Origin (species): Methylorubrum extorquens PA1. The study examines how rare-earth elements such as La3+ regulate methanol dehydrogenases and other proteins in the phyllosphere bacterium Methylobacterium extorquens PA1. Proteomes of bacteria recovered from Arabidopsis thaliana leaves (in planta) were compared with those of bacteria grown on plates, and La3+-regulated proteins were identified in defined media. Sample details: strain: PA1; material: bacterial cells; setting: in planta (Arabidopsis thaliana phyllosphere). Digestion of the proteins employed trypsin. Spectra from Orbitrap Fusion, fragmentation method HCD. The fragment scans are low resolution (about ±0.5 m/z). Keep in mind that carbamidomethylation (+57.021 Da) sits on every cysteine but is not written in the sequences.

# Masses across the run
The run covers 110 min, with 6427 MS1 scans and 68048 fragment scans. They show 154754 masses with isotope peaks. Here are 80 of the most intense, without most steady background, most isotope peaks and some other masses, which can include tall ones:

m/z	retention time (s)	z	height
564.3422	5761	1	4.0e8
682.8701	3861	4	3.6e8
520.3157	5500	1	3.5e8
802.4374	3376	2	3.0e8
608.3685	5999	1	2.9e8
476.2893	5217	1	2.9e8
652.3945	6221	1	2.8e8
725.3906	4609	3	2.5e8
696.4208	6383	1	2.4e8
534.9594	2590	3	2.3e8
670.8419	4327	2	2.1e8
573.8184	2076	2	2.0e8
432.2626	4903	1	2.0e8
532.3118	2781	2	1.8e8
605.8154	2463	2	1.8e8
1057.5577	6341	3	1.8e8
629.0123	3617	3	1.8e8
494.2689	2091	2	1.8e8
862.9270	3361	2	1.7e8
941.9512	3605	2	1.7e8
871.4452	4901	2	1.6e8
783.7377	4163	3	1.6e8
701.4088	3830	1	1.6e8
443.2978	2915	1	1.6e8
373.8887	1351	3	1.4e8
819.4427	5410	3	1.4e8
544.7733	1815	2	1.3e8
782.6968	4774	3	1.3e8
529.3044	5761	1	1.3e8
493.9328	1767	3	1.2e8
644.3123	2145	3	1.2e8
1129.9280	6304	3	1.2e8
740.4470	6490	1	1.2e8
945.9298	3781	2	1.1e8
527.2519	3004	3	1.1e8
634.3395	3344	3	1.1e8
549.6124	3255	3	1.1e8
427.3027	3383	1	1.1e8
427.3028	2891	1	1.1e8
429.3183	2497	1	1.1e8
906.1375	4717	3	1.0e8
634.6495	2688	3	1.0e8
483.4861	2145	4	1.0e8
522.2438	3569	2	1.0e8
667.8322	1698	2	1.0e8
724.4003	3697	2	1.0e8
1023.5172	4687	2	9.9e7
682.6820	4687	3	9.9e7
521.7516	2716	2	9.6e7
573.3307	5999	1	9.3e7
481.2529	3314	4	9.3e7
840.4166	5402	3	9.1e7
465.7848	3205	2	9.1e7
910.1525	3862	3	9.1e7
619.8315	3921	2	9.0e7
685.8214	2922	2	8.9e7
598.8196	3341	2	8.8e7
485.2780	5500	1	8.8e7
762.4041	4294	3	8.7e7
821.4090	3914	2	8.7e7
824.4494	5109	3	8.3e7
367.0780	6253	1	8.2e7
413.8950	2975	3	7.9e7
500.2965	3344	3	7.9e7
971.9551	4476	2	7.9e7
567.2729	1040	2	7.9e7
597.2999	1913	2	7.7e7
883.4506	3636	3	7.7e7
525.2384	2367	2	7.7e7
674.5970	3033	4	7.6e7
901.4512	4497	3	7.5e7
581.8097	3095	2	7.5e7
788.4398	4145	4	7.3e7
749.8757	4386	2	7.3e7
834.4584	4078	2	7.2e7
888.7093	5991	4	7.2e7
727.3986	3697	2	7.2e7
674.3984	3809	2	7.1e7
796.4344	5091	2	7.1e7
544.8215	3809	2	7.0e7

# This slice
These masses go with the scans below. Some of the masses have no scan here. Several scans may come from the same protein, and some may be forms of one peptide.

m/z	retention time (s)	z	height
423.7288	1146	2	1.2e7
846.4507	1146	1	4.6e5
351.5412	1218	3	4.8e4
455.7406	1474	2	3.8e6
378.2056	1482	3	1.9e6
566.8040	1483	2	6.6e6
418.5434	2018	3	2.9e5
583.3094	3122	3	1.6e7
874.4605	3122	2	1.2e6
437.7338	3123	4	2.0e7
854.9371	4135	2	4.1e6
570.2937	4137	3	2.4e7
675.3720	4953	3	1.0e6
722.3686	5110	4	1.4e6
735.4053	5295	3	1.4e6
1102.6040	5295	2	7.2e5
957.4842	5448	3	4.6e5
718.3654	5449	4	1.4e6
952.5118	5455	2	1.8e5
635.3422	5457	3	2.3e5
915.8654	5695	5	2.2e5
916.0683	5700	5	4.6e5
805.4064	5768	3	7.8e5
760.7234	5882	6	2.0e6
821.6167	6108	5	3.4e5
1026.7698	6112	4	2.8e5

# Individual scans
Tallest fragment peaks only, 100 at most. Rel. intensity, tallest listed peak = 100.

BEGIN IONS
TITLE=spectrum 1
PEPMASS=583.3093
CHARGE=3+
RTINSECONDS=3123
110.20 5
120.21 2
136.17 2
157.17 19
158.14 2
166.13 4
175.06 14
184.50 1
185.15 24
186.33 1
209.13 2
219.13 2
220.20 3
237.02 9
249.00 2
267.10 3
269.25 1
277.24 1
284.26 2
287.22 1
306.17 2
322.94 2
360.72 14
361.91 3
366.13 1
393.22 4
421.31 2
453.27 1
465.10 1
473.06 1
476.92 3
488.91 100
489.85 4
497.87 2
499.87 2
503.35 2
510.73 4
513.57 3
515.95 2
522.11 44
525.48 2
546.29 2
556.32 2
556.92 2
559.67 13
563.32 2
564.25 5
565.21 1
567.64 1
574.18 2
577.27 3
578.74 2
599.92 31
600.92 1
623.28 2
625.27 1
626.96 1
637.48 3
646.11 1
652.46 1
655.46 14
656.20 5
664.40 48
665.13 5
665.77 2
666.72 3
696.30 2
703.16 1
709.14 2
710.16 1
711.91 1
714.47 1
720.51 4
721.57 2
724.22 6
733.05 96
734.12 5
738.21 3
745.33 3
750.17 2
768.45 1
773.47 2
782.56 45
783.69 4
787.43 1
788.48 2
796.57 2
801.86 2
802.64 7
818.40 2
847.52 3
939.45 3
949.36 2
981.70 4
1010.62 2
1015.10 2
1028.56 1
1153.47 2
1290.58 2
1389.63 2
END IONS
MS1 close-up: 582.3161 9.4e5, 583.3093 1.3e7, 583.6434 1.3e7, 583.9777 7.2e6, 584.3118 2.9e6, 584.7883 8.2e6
Peptide: ALVHESIYDRFIER, 0.99
Fragment assignments: Imm-H 110.20; Imm-F 120.21; a2 or y1-18 157.17; y1 175.06; b2 185.15; y3(2+) 209.13; y5(2+) 360.72; a4 393.22; b4 421.31; y11(3+) 488.91; y7(2+) 499.87; y12(3+) 522.11; y4-18 546.29; y8(2+) 556.32; y13(3+) 559.67; y4 564.25; y4 iso1 565.21; y9(2+) 599.92; b6 637.48; y10-18(2+) 655.46; y10(2+) 664.40; y5 720.51; y5 iso1 721.57; y11(2+) 733.05; y12(2+) 782.56; y6-17 818.40

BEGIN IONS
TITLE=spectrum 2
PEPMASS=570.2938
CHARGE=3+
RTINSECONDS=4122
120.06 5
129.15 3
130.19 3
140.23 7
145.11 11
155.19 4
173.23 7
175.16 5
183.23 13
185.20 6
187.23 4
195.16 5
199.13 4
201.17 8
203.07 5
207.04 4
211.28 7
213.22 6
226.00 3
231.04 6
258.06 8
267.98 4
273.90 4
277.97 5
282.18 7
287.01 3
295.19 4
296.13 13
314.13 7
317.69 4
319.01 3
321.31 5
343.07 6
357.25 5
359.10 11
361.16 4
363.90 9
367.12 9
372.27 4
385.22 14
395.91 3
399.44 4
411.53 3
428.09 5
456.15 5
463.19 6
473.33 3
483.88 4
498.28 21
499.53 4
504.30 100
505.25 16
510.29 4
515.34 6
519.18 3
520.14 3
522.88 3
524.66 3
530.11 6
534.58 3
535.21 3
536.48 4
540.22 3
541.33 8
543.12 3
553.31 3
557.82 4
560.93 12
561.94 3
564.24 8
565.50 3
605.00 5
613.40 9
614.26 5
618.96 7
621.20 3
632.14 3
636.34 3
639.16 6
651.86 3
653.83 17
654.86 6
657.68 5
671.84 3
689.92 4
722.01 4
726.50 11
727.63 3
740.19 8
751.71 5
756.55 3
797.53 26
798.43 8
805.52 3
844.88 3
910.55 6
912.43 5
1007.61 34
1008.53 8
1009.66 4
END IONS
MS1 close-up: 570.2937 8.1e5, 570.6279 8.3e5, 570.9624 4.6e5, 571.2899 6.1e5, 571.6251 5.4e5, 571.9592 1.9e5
Peptide: ETTAADIPLAIDHWR, 0.99
Fragment assignments: y1 175.16; b2-18 213.22; y5(2+) 363.90; b4-18 385.22; y3 498.28; y8(2+) 504.30; y9(2+) 560.93; y4 613.40; y11(2+) 653.83; y5 726.50; y5 iso1 727.63; y6 797.53; y6 iso1 798.43; y7 910.55; y8 1007.61; y8 iso1 1008.53

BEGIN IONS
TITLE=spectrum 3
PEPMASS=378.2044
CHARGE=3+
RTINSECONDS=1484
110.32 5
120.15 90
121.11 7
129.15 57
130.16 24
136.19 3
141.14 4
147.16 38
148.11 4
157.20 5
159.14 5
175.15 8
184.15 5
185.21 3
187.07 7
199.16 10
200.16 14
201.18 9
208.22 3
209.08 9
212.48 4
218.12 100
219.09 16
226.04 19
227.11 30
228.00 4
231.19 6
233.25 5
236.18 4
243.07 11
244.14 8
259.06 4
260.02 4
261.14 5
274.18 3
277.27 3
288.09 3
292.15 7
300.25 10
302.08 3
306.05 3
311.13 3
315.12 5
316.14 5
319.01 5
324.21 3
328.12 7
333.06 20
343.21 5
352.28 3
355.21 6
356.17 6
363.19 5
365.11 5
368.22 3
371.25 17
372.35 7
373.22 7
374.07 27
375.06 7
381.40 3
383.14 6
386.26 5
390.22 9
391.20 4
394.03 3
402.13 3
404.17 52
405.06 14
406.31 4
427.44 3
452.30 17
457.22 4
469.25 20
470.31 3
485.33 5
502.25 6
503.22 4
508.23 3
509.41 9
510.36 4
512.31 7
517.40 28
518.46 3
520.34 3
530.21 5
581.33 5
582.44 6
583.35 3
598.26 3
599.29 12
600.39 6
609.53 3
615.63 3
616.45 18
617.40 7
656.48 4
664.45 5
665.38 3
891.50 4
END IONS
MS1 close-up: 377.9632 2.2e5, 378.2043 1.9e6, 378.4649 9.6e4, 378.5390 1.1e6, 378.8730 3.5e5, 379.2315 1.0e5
Peptide: NKPEFLADAK, 0.99
Fragment assignments: Imm-F 120.15; y1-18 129.15; y1 147.16; y2-18 200.16; y2 218.12; b2 243.07; y3 or y6(2+) 333.06; y4 404.17; y4 iso1 405.06; b4-17 452.30; b4 469.25; b4 iso1 470.31; y5 517.40; y5 iso1 518.46; b5-17 599.29; b5-17 iso1 600.39; b5 616.45; b5 iso1 617.40; y6 664.45

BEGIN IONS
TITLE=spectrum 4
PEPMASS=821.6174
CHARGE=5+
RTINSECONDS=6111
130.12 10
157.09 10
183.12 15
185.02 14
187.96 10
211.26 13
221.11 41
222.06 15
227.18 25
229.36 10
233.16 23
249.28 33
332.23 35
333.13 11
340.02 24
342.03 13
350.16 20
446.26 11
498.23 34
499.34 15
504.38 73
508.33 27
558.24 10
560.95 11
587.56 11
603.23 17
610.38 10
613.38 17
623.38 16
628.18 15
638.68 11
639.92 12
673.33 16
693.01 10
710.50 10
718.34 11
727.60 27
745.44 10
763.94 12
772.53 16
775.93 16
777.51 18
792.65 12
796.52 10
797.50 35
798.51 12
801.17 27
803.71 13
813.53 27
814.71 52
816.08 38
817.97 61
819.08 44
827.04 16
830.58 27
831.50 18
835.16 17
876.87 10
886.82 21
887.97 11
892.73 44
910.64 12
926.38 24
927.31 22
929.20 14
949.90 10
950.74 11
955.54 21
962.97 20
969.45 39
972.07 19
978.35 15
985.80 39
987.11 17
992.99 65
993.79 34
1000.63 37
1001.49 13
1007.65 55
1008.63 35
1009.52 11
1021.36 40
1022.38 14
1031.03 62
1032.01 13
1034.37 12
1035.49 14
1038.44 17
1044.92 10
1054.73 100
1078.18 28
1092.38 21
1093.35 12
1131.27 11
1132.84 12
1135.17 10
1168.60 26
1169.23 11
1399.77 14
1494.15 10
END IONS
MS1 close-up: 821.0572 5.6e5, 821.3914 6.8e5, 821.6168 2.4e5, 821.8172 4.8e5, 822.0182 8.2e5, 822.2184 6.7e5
Compared with scan 2, the neutral mass is about 2395.19 Da heavier. Recurring here: that scan's y3, y4, y6, y7, y8, y8(2+) and y9(2+).
Peptide: MEDNLDLIALAETWDNGKPIRETTAADIPLAIDHWR, 0.90
Fragment assignments: y1-18 157.09; a2 233.16; y3 498.23; y3 iso1 499.34; y8(2+) 504.38; y9(2+) 560.95; b5 603.23; y4 613.38; b6 718.34; y6 797.50; y6 iso1 798.51; y23(3+) 892.73; y7 910.64; y24(3+) or b8-18 926.38; y25(3+) 969.45; y26(3+) 992.99; y8 1007.65; y8 iso1 1008.63; y27(3+) 1031.03; y18(2+) 1038.44; b25(2+) 1399.77

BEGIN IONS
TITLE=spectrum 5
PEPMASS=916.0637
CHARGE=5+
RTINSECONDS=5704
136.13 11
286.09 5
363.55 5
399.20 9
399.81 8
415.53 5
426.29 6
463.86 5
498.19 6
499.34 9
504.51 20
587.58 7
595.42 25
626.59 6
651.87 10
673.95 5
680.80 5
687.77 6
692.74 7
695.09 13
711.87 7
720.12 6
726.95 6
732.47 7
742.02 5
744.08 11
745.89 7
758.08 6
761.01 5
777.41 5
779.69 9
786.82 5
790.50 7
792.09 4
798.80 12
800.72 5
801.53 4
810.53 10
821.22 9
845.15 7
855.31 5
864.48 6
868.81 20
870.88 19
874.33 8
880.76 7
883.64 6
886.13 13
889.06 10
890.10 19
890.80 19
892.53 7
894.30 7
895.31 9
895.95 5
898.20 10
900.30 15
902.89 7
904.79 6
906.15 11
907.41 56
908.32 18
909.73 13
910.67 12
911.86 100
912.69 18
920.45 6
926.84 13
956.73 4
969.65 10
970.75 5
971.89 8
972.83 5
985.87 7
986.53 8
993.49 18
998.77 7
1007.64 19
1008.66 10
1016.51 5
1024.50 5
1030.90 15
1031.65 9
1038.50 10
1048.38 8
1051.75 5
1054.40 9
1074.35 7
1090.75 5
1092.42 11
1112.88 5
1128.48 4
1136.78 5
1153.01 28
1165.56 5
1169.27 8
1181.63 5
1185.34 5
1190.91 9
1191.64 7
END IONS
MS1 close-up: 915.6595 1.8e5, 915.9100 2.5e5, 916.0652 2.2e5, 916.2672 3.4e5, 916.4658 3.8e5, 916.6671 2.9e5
Relative to scan 4, this peptide measures about 472.23 Da heavier. Shared peaks include scan 4's y3, y8, y8(2+) and y25(3+).
Peptide: IADRM[Oxidation]EDNLDLIALAETWDN[Deamidated]GKPIRETTAADIPLAIDHWR, 0.70; IADRM[Oxidation]EDNLDLIALAETWDNGKPIRETTAADIPLAIDHWR at M+1, 0.15
Deamidation and a 13C precursor both add about 1 Da.
Fragment assignments (best match): y6(2+) 399.20; y3 498.19; y8(2+) 504.51; b10(2+) 595.42; b11(2+) 651.87; b6 732.47; b13(2+) 744.08; y24(3+) 926.84; y25(3+) 969.65; y26(3+) 993.49; y8 1007.64; y8 iso1 1008.66; b9 1074.35; b31(3+) 1153.01; b32(3+) 1190.91

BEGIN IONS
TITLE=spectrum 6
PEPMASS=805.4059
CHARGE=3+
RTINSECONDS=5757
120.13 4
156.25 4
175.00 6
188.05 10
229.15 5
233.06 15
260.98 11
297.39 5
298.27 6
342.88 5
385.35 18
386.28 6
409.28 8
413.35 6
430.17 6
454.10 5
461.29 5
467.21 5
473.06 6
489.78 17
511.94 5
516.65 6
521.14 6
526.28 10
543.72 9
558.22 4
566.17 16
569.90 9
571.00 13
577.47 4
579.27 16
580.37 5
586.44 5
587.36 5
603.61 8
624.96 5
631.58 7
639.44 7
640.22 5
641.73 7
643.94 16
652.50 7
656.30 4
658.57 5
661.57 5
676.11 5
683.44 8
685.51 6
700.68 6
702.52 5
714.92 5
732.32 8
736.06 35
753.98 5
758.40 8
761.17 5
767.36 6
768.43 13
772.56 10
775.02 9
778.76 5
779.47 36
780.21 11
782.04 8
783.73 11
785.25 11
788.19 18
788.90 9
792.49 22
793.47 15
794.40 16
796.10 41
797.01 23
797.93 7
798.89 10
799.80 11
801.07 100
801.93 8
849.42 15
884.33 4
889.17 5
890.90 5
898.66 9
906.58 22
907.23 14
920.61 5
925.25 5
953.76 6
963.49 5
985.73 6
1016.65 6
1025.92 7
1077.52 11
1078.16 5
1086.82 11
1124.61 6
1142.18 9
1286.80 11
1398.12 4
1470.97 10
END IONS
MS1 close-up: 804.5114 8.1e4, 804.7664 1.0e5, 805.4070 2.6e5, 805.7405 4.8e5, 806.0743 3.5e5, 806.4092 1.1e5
Peptide: MEDNLDLIALAETWDNGKPIR, 0.99
Fragment assignments: a2 233.06; b2 260.98; y6(2+) 342.88; y3 385.35; y3 iso1 386.28; y11(2+) 643.94; y12(2+) 700.68; y13(2+) 736.06; y14-18(2+) 783.73; y14(2+) 792.49; y15(2+) 849.42; y16(2+) 906.58; y8 985.73; y19(2+) 1077.52; y9 1086.82; y20(2+) 1142.18; y11 1286.80; y13 1470.97

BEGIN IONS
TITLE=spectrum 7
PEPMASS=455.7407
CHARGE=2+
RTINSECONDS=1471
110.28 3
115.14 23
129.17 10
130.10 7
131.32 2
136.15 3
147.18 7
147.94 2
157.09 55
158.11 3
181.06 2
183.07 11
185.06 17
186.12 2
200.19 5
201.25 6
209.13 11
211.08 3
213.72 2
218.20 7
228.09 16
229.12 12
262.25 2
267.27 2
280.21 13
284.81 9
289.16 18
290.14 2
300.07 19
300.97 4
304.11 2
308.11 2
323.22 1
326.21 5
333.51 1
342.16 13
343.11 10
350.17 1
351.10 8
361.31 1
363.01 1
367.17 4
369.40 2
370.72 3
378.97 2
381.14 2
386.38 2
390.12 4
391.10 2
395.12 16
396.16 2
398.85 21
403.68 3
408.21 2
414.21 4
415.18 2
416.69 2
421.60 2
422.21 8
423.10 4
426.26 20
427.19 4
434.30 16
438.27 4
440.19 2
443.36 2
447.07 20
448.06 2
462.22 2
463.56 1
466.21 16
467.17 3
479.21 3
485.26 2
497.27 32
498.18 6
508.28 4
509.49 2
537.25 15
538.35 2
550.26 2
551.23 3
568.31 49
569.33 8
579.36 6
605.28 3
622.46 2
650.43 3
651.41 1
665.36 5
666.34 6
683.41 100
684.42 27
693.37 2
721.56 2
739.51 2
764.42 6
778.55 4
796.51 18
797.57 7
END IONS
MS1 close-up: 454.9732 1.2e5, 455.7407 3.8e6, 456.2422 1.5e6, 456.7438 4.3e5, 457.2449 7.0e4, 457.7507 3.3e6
Peptide: [Carbamyl]-ALDAAHAAK, 0.75
Fragment assignments: b1 115.14; y1-18 129.17; y1 147.18; y2 218.20; b2 228.09; y6(2+) 284.81; y3 289.16; y7(2+) 342.16; b3 343.11; y8(2+) 398.85; y4-18 408.21; b4 414.21; y4 426.26; y4 iso1 427.19; y5-18 479.21; y5 497.27; y5 iso1 498.18; y6 568.31; y6 iso1 569.33; y7-17 666.34; y7 683.41; y7 iso1 684.42; b7 693.37; b8 764.42; y8 796.51; y8 iso1 797.57

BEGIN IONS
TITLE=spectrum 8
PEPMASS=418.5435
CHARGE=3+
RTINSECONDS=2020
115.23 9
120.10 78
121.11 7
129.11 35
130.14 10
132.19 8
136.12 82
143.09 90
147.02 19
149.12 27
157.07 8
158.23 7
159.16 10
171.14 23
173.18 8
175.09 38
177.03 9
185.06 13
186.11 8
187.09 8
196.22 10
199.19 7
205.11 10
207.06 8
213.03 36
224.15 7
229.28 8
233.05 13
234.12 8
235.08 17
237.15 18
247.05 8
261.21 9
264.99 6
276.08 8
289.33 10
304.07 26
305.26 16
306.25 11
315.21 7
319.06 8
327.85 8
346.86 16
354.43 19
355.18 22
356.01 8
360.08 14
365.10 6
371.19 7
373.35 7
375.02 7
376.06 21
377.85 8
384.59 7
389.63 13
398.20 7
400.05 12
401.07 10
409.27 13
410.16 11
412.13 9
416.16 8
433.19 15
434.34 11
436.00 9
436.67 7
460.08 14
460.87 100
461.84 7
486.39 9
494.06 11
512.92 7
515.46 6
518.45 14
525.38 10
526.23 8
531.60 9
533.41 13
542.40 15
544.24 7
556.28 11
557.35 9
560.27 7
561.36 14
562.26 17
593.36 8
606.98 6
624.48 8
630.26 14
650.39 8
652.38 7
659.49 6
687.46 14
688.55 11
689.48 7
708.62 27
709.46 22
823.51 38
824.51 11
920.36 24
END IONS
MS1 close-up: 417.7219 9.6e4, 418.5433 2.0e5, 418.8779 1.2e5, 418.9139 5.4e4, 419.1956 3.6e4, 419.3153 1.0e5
Peptide: AVYPDFKEER, 0.99
Fragment assignments: Imm-F 120.10; Imm-Y 136.12; a2 143.09; y1-18 157.07; b2 171.14; y1 175.09; y2 304.07; y6(2+) 412.13; y3-17 416.16; y3 433.19; y7(2+) 460.87; y8(2+) 542.40; y4-17 544.24; y4 561.36; y6 823.51; y6 iso1 824.51; y7 920.36

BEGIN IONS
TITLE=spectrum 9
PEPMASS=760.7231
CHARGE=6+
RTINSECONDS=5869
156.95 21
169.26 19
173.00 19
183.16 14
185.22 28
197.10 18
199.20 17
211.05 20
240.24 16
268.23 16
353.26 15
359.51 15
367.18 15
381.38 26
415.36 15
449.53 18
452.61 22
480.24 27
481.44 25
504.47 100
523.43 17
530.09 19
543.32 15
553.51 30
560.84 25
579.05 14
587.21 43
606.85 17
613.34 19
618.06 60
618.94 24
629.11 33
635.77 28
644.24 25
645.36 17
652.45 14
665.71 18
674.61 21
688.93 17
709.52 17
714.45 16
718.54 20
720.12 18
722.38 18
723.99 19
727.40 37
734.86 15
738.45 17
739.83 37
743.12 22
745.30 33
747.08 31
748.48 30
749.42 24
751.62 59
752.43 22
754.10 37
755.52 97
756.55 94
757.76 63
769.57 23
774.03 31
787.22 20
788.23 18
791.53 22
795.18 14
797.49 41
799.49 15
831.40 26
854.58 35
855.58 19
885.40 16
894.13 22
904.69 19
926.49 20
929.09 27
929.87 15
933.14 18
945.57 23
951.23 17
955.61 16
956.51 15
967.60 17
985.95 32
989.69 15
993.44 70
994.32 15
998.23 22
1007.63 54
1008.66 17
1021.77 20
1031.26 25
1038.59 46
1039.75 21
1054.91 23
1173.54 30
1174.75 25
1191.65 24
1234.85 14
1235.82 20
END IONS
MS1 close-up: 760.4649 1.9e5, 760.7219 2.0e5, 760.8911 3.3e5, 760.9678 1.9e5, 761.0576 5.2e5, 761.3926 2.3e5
Relative to scan 4, this peptide measures about 455.24 Da heavier. Recurring here: scan 4's y4, y6, y8 and y8(2+). Shifted by that mass: scan 4's b6 to 1173.54 (b10 here).
Peptide: IADRMEDNLDLIALAETWDNGKPIRETTAADIPLAIDHWR, 0.99
Fragment assignments: b2 185.22; y8(2+) 504.47; b10(2+) or b5 587.21; y4 613.34; y6 797.49; b7 831.40; b8 945.57; y17(2+) or y8-18 989.69; y8 1007.63; y8 iso1 1008.66; b10 1173.54; y10 1235.82

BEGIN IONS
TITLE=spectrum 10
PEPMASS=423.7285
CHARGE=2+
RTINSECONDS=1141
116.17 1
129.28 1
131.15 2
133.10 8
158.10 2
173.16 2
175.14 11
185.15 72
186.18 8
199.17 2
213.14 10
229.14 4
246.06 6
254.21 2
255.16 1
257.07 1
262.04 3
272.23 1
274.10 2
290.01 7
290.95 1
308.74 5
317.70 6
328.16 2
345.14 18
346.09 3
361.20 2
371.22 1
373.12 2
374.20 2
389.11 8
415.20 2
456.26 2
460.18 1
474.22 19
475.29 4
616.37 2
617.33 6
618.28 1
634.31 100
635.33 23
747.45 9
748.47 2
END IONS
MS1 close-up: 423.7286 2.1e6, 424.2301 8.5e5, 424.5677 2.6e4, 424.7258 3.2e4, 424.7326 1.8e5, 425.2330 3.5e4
Peptide: VICEVAR, 0.98
Fragment assignments: y1-17 158.10; y1 175.14; a2 185.15; b2 213.14; y2-17 229.14; y2 246.06; y5-18(2+) 308.74; y5(2+) 317.70; y3-17 328.16; a3 or y3 345.14; y6(2+) 374.20; y4 474.22; y4 iso1 475.29; y5-17 617.33; y5-17 iso1 618.28; y5 634.31; y5 iso1 635.33; y6 747.45; y6 iso1 748.47

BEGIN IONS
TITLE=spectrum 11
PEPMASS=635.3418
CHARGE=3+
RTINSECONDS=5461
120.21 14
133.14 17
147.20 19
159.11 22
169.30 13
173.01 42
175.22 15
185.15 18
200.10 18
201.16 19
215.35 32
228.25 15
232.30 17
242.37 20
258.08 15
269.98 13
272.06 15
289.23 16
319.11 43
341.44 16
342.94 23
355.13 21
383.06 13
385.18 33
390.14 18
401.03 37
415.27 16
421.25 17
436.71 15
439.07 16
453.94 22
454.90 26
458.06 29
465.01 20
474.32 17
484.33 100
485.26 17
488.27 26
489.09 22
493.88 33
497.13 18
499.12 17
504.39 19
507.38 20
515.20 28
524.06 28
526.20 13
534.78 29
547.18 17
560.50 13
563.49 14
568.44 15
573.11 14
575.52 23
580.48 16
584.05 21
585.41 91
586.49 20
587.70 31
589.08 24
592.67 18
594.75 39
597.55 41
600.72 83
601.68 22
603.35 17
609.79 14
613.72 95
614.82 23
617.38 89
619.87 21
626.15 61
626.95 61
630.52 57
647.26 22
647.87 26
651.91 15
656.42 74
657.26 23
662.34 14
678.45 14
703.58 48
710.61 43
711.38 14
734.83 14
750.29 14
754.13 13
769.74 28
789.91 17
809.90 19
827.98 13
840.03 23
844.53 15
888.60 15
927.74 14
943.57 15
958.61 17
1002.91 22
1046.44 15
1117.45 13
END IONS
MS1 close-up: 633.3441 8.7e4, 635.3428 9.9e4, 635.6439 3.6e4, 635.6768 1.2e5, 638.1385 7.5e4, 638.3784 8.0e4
Peptide: LTFSGEAEAASALASIPIR, 0.90
Fragment assignments: Imm-F 120.21; y1 175.22; b2 215.35; y3 385.18; b9(2+) 453.94; b5-18 488.27; b12(2+) or y5-17 568.44; y5 585.41; y5 iso1 586.49; b6-18 617.38; y6 656.42; y6 iso1 657.26; y9 927.74

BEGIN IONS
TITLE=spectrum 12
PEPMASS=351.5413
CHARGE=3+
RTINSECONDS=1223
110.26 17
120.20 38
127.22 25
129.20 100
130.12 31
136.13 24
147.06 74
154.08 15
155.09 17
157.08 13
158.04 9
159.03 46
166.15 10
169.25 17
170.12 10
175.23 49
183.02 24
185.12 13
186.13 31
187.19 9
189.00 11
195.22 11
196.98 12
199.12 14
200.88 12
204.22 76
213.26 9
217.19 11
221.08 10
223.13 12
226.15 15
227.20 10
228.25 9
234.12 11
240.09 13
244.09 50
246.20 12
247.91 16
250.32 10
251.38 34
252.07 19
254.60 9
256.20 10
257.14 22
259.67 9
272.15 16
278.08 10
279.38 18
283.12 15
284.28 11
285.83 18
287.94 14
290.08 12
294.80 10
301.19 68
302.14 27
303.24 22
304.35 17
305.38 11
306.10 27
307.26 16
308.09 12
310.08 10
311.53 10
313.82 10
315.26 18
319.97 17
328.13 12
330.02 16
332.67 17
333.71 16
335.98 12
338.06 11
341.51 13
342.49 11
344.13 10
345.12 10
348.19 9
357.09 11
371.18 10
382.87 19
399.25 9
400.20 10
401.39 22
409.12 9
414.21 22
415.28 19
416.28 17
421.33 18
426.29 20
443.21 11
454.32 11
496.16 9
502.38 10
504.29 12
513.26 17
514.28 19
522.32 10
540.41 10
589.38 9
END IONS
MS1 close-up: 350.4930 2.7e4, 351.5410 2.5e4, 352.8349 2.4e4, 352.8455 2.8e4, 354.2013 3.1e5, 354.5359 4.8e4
Peptide: SIHTTVIGPK, 0.99
Fragment assignments: y1-18 129.20; y1 147.06; y2 244.09; y3 301.19; b3 338.06; y4 414.21; y5 513.26

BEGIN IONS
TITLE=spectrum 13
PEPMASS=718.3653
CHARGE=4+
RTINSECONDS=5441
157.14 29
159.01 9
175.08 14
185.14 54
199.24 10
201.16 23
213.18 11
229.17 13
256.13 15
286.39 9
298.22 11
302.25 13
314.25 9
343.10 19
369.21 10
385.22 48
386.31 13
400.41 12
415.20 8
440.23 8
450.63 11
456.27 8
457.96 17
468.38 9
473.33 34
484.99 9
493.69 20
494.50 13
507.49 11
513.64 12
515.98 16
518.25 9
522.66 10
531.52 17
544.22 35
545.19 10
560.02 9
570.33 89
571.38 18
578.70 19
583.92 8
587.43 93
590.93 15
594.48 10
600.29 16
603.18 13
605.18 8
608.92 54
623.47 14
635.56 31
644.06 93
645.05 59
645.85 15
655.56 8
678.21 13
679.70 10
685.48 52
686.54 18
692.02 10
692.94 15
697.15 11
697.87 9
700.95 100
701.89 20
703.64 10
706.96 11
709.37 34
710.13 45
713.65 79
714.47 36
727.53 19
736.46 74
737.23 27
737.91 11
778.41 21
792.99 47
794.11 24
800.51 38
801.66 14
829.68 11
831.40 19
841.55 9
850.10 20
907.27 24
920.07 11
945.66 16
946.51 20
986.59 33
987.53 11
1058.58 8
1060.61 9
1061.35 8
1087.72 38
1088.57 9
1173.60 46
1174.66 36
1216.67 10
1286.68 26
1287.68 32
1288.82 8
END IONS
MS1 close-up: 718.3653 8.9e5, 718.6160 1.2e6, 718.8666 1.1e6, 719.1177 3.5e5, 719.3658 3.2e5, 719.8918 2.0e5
Against scan 9, the neutral mass is about 1688.86 Da lighter. The peaks in common include that scan's b2, b7 and b10.
Peptide: IADRMEDNLDLIALAETWDN[Deamidated]GKPIR, 0.90
Fragment assignments: y1-18 or a2 157.14; Imm-W 159.01; y1 175.08; b2 185.14; y3 385.22; y3 iso1 386.31; b4 456.27; b8(2+) 473.33; y5 or b5-17 570.33; b5 or b10(2+) 587.43; y10(2+) 608.92; b11(2+) 644.06; y6 685.48; y6 iso1 686.54; y7 800.51; y7 iso1 801.66; b7 831.40; y16(2+) 907.27; y8 986.59; y8 iso1 987.53; b9 1058.58; y9 1087.72; y9 iso1 1088.57; b10 1173.60; b10 iso1 1174.66; y10 1216.67; b11 1286.68; y11 1287.68; y11 iso1 1288.82

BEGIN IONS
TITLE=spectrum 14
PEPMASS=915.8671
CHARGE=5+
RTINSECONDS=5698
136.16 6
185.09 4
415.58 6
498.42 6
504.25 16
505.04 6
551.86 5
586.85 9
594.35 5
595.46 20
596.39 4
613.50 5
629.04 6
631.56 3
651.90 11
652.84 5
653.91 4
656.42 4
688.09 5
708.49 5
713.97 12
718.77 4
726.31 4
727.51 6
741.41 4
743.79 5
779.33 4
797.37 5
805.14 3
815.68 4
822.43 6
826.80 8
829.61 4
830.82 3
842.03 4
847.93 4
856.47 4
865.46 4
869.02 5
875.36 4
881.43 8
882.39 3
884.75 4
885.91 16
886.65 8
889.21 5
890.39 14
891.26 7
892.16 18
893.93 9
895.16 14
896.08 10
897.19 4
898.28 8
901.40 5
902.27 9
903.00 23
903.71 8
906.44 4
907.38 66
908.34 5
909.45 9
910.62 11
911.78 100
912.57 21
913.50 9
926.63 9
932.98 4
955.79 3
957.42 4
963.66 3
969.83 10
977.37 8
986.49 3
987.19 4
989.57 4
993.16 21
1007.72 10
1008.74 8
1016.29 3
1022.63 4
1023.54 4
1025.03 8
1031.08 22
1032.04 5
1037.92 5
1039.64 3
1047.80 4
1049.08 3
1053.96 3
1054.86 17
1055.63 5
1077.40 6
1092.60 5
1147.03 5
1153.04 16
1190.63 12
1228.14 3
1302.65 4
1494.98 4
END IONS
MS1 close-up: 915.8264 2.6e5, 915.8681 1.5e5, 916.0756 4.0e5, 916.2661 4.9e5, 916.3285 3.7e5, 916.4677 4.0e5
Against scan 9, this peptide measures about 16.00 Da heavier. Recurring here: scan 9's b2, y6, y8 and y8(2+).
Peptide: IADRM[Oxidation]EDNLDLIALAETWDNGKPIRETTAADIPLAIDHWR, 0.99
Fragment assignments: b2 185.09; y3 498.42; y8(2+) 504.25; b10(2+) 595.46; b11(2+) 651.90; y5 726.31; y6 797.37; y7 910.62; y26(3+) 993.16; y8 1007.72; y8 iso1 1008.74; b32(3+) 1190.63; b11 1302.65

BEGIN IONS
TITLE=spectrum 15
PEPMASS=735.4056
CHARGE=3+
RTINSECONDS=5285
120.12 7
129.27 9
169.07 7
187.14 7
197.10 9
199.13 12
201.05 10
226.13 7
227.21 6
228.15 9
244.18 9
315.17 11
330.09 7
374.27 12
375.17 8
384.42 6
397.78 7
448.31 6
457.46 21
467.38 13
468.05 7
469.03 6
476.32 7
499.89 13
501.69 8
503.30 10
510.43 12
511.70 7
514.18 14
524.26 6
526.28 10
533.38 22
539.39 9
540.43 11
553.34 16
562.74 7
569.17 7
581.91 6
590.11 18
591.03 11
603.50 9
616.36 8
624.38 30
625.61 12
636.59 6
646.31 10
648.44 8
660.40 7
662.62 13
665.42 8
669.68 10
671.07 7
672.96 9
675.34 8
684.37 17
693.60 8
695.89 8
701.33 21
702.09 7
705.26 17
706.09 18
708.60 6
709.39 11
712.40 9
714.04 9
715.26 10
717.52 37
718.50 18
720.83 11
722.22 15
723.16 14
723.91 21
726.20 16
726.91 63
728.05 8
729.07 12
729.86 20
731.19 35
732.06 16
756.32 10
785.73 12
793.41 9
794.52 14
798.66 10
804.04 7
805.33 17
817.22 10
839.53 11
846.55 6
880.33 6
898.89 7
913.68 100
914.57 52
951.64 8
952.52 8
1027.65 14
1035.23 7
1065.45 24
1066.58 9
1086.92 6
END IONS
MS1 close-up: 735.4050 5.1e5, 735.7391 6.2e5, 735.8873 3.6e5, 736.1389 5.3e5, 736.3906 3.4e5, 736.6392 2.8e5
Peptide: LIM[Oxidation]QYASQNLIPVTLELGGK, 0.99
Fragment assignments: y2-17 187.14; y3-17 244.18; y4 or b3 374.27; y9(2+) 457.46; y5 503.30; y10(2+) 514.18; b10(2+) 590.11; y6 616.36; b5 665.42; y7 717.52; y7 iso1 718.50; y9 913.68; y9 iso1 914.57; b8 951.64; b9 1065.45; b9 iso1 1066.58

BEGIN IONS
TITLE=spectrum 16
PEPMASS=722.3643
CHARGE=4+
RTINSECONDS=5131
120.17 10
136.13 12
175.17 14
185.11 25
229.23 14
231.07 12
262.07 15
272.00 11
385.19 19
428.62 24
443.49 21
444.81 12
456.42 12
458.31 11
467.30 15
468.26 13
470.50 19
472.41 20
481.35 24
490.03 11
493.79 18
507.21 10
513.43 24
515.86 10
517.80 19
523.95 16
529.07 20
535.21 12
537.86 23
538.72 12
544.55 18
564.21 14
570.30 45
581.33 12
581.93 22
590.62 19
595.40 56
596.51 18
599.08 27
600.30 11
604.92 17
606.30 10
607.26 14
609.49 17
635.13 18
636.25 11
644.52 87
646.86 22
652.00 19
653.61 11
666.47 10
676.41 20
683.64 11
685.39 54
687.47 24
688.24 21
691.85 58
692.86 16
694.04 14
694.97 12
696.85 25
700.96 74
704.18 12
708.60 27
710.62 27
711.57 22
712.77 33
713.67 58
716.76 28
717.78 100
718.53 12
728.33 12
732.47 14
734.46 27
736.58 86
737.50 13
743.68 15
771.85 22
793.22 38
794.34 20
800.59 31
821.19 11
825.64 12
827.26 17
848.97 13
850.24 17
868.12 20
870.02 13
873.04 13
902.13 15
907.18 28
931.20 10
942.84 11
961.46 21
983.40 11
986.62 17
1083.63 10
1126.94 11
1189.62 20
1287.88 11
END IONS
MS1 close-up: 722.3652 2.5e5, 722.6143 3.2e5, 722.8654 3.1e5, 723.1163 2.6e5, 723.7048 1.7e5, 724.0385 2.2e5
Against scan 13, the neutral mass is about 16.00 Da heavier. Shared peaks include scan 13's b2, y1, y3, y6, y8 and y16(2+). Shifted by that mass, divided by the ion's charge: scan 13's b8(2+) to 481.35, b10 to 1189.62, b11(2+) to 652.00.
Peptide: IADRM[Oxidation]EDNLDLIALAETWDN[Deamidated]GKPIR, 0.99
Fragment assignments: y1 175.17; b2 185.11; y3 385.19; b8(2+) 481.35; y4 513.43; b9(2+) 537.86; y5 570.30; b10(2+) 595.40; y11(2+) 644.52; b11(2+) 652.00; y6 685.39; y12-18(2+) 691.85; y12(2+) 700.96; b12(2+) 708.60; parent-18(4+) 717.78; b6 732.47; y13(2+) 736.58; y14(2+) 793.22; b14(2+) or y7 800.59; y16(2+) 907.18; b8 961.46; y8 986.62; b10 1189.62

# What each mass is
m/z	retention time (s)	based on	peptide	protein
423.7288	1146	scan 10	VICEVAR	aldA
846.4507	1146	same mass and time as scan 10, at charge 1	VICEVAR	aldA
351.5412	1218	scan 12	SIHTTVIGPK	relA
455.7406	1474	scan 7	[Carbamyl]-ALDAAHAAK (uncertain)	aldA, if the peptide is right
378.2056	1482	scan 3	NKPEFLADAK	aldA
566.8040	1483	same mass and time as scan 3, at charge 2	NKPEFLADAK	aldA
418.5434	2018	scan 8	AVYPDFKEER	relA
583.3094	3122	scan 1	ALVHESIYDRFIER	aldA
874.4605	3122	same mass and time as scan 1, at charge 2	ALVHESIYDRFIER	aldA
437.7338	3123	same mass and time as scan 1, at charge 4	ALVHESIYDRFIER	aldA
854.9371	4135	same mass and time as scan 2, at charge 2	ETTAADIPLAIDHWR	aldA
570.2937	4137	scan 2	ETTAADIPLAIDHWR	aldA
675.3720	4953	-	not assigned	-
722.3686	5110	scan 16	IADRM[Oxidation]EDNLDLIALAETWDN[Deamidated]GKPIR	aldA
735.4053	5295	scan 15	LIM[Oxidation]QYASQNLIPVTLELGGK	aldA
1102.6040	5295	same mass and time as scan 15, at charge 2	LIM[Oxidation]QYASQNLIPVTLELGGK	aldA
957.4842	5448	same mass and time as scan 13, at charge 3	IADRMEDNLDLIALAETWDN[Deamidated]GKPIR	aldA
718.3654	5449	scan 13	IADRMEDNLDLIALAETWDN[Deamidated]GKPIR	aldA
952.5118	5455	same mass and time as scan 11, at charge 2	LTFSGEAEAASALASIPIR	relA
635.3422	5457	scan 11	LTFSGEAEAASALASIPIR	relA
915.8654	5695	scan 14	IADRM[Oxidation]EDNLDLIALAETWDNGKPIRETTAADIPLAIDHWR	aldA
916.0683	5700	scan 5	IADRM[Oxidation]EDNLDLIALAETWDN[Deamidated]GKPIRETTAADIPLAIDHWR (uncertain)	aldA
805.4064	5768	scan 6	MEDNLDLIALAETWDNGKPIR	aldA
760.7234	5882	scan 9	IADRMEDNLDLIALAETWDNGKPIRETTAADIPLAIDHWR	aldA
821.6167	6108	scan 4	MEDNLDLIALAETWDNGKPIRETTAADIPLAIDHWR	aldA
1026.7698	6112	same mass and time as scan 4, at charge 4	MEDNLDLIALAETWDNGKPIRETTAADIPLAIDHWR	aldA

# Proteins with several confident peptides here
- Scans 1, 2, 3, 4, 5, 6, 9, 10, 13, 14, 15 and 16: 9 peptides of Aldehyde dehydrogenase (aldA, A0A1S1P1Q5, Methylorubrum extorquens). These scans cover residues 2-11, 47-53, 88-127, 248-267 and 308-321 of its 507 residues. Scan 7 may belong here too.
- Scans 8, 11 and 12: 3 peptides of GTP pyrophosphokinase rsh (relA, A0A2N9APA2, Methylorubrum extorquens). These scans cover residues 305-314, 546-555 and 582-600 of its 743 residues.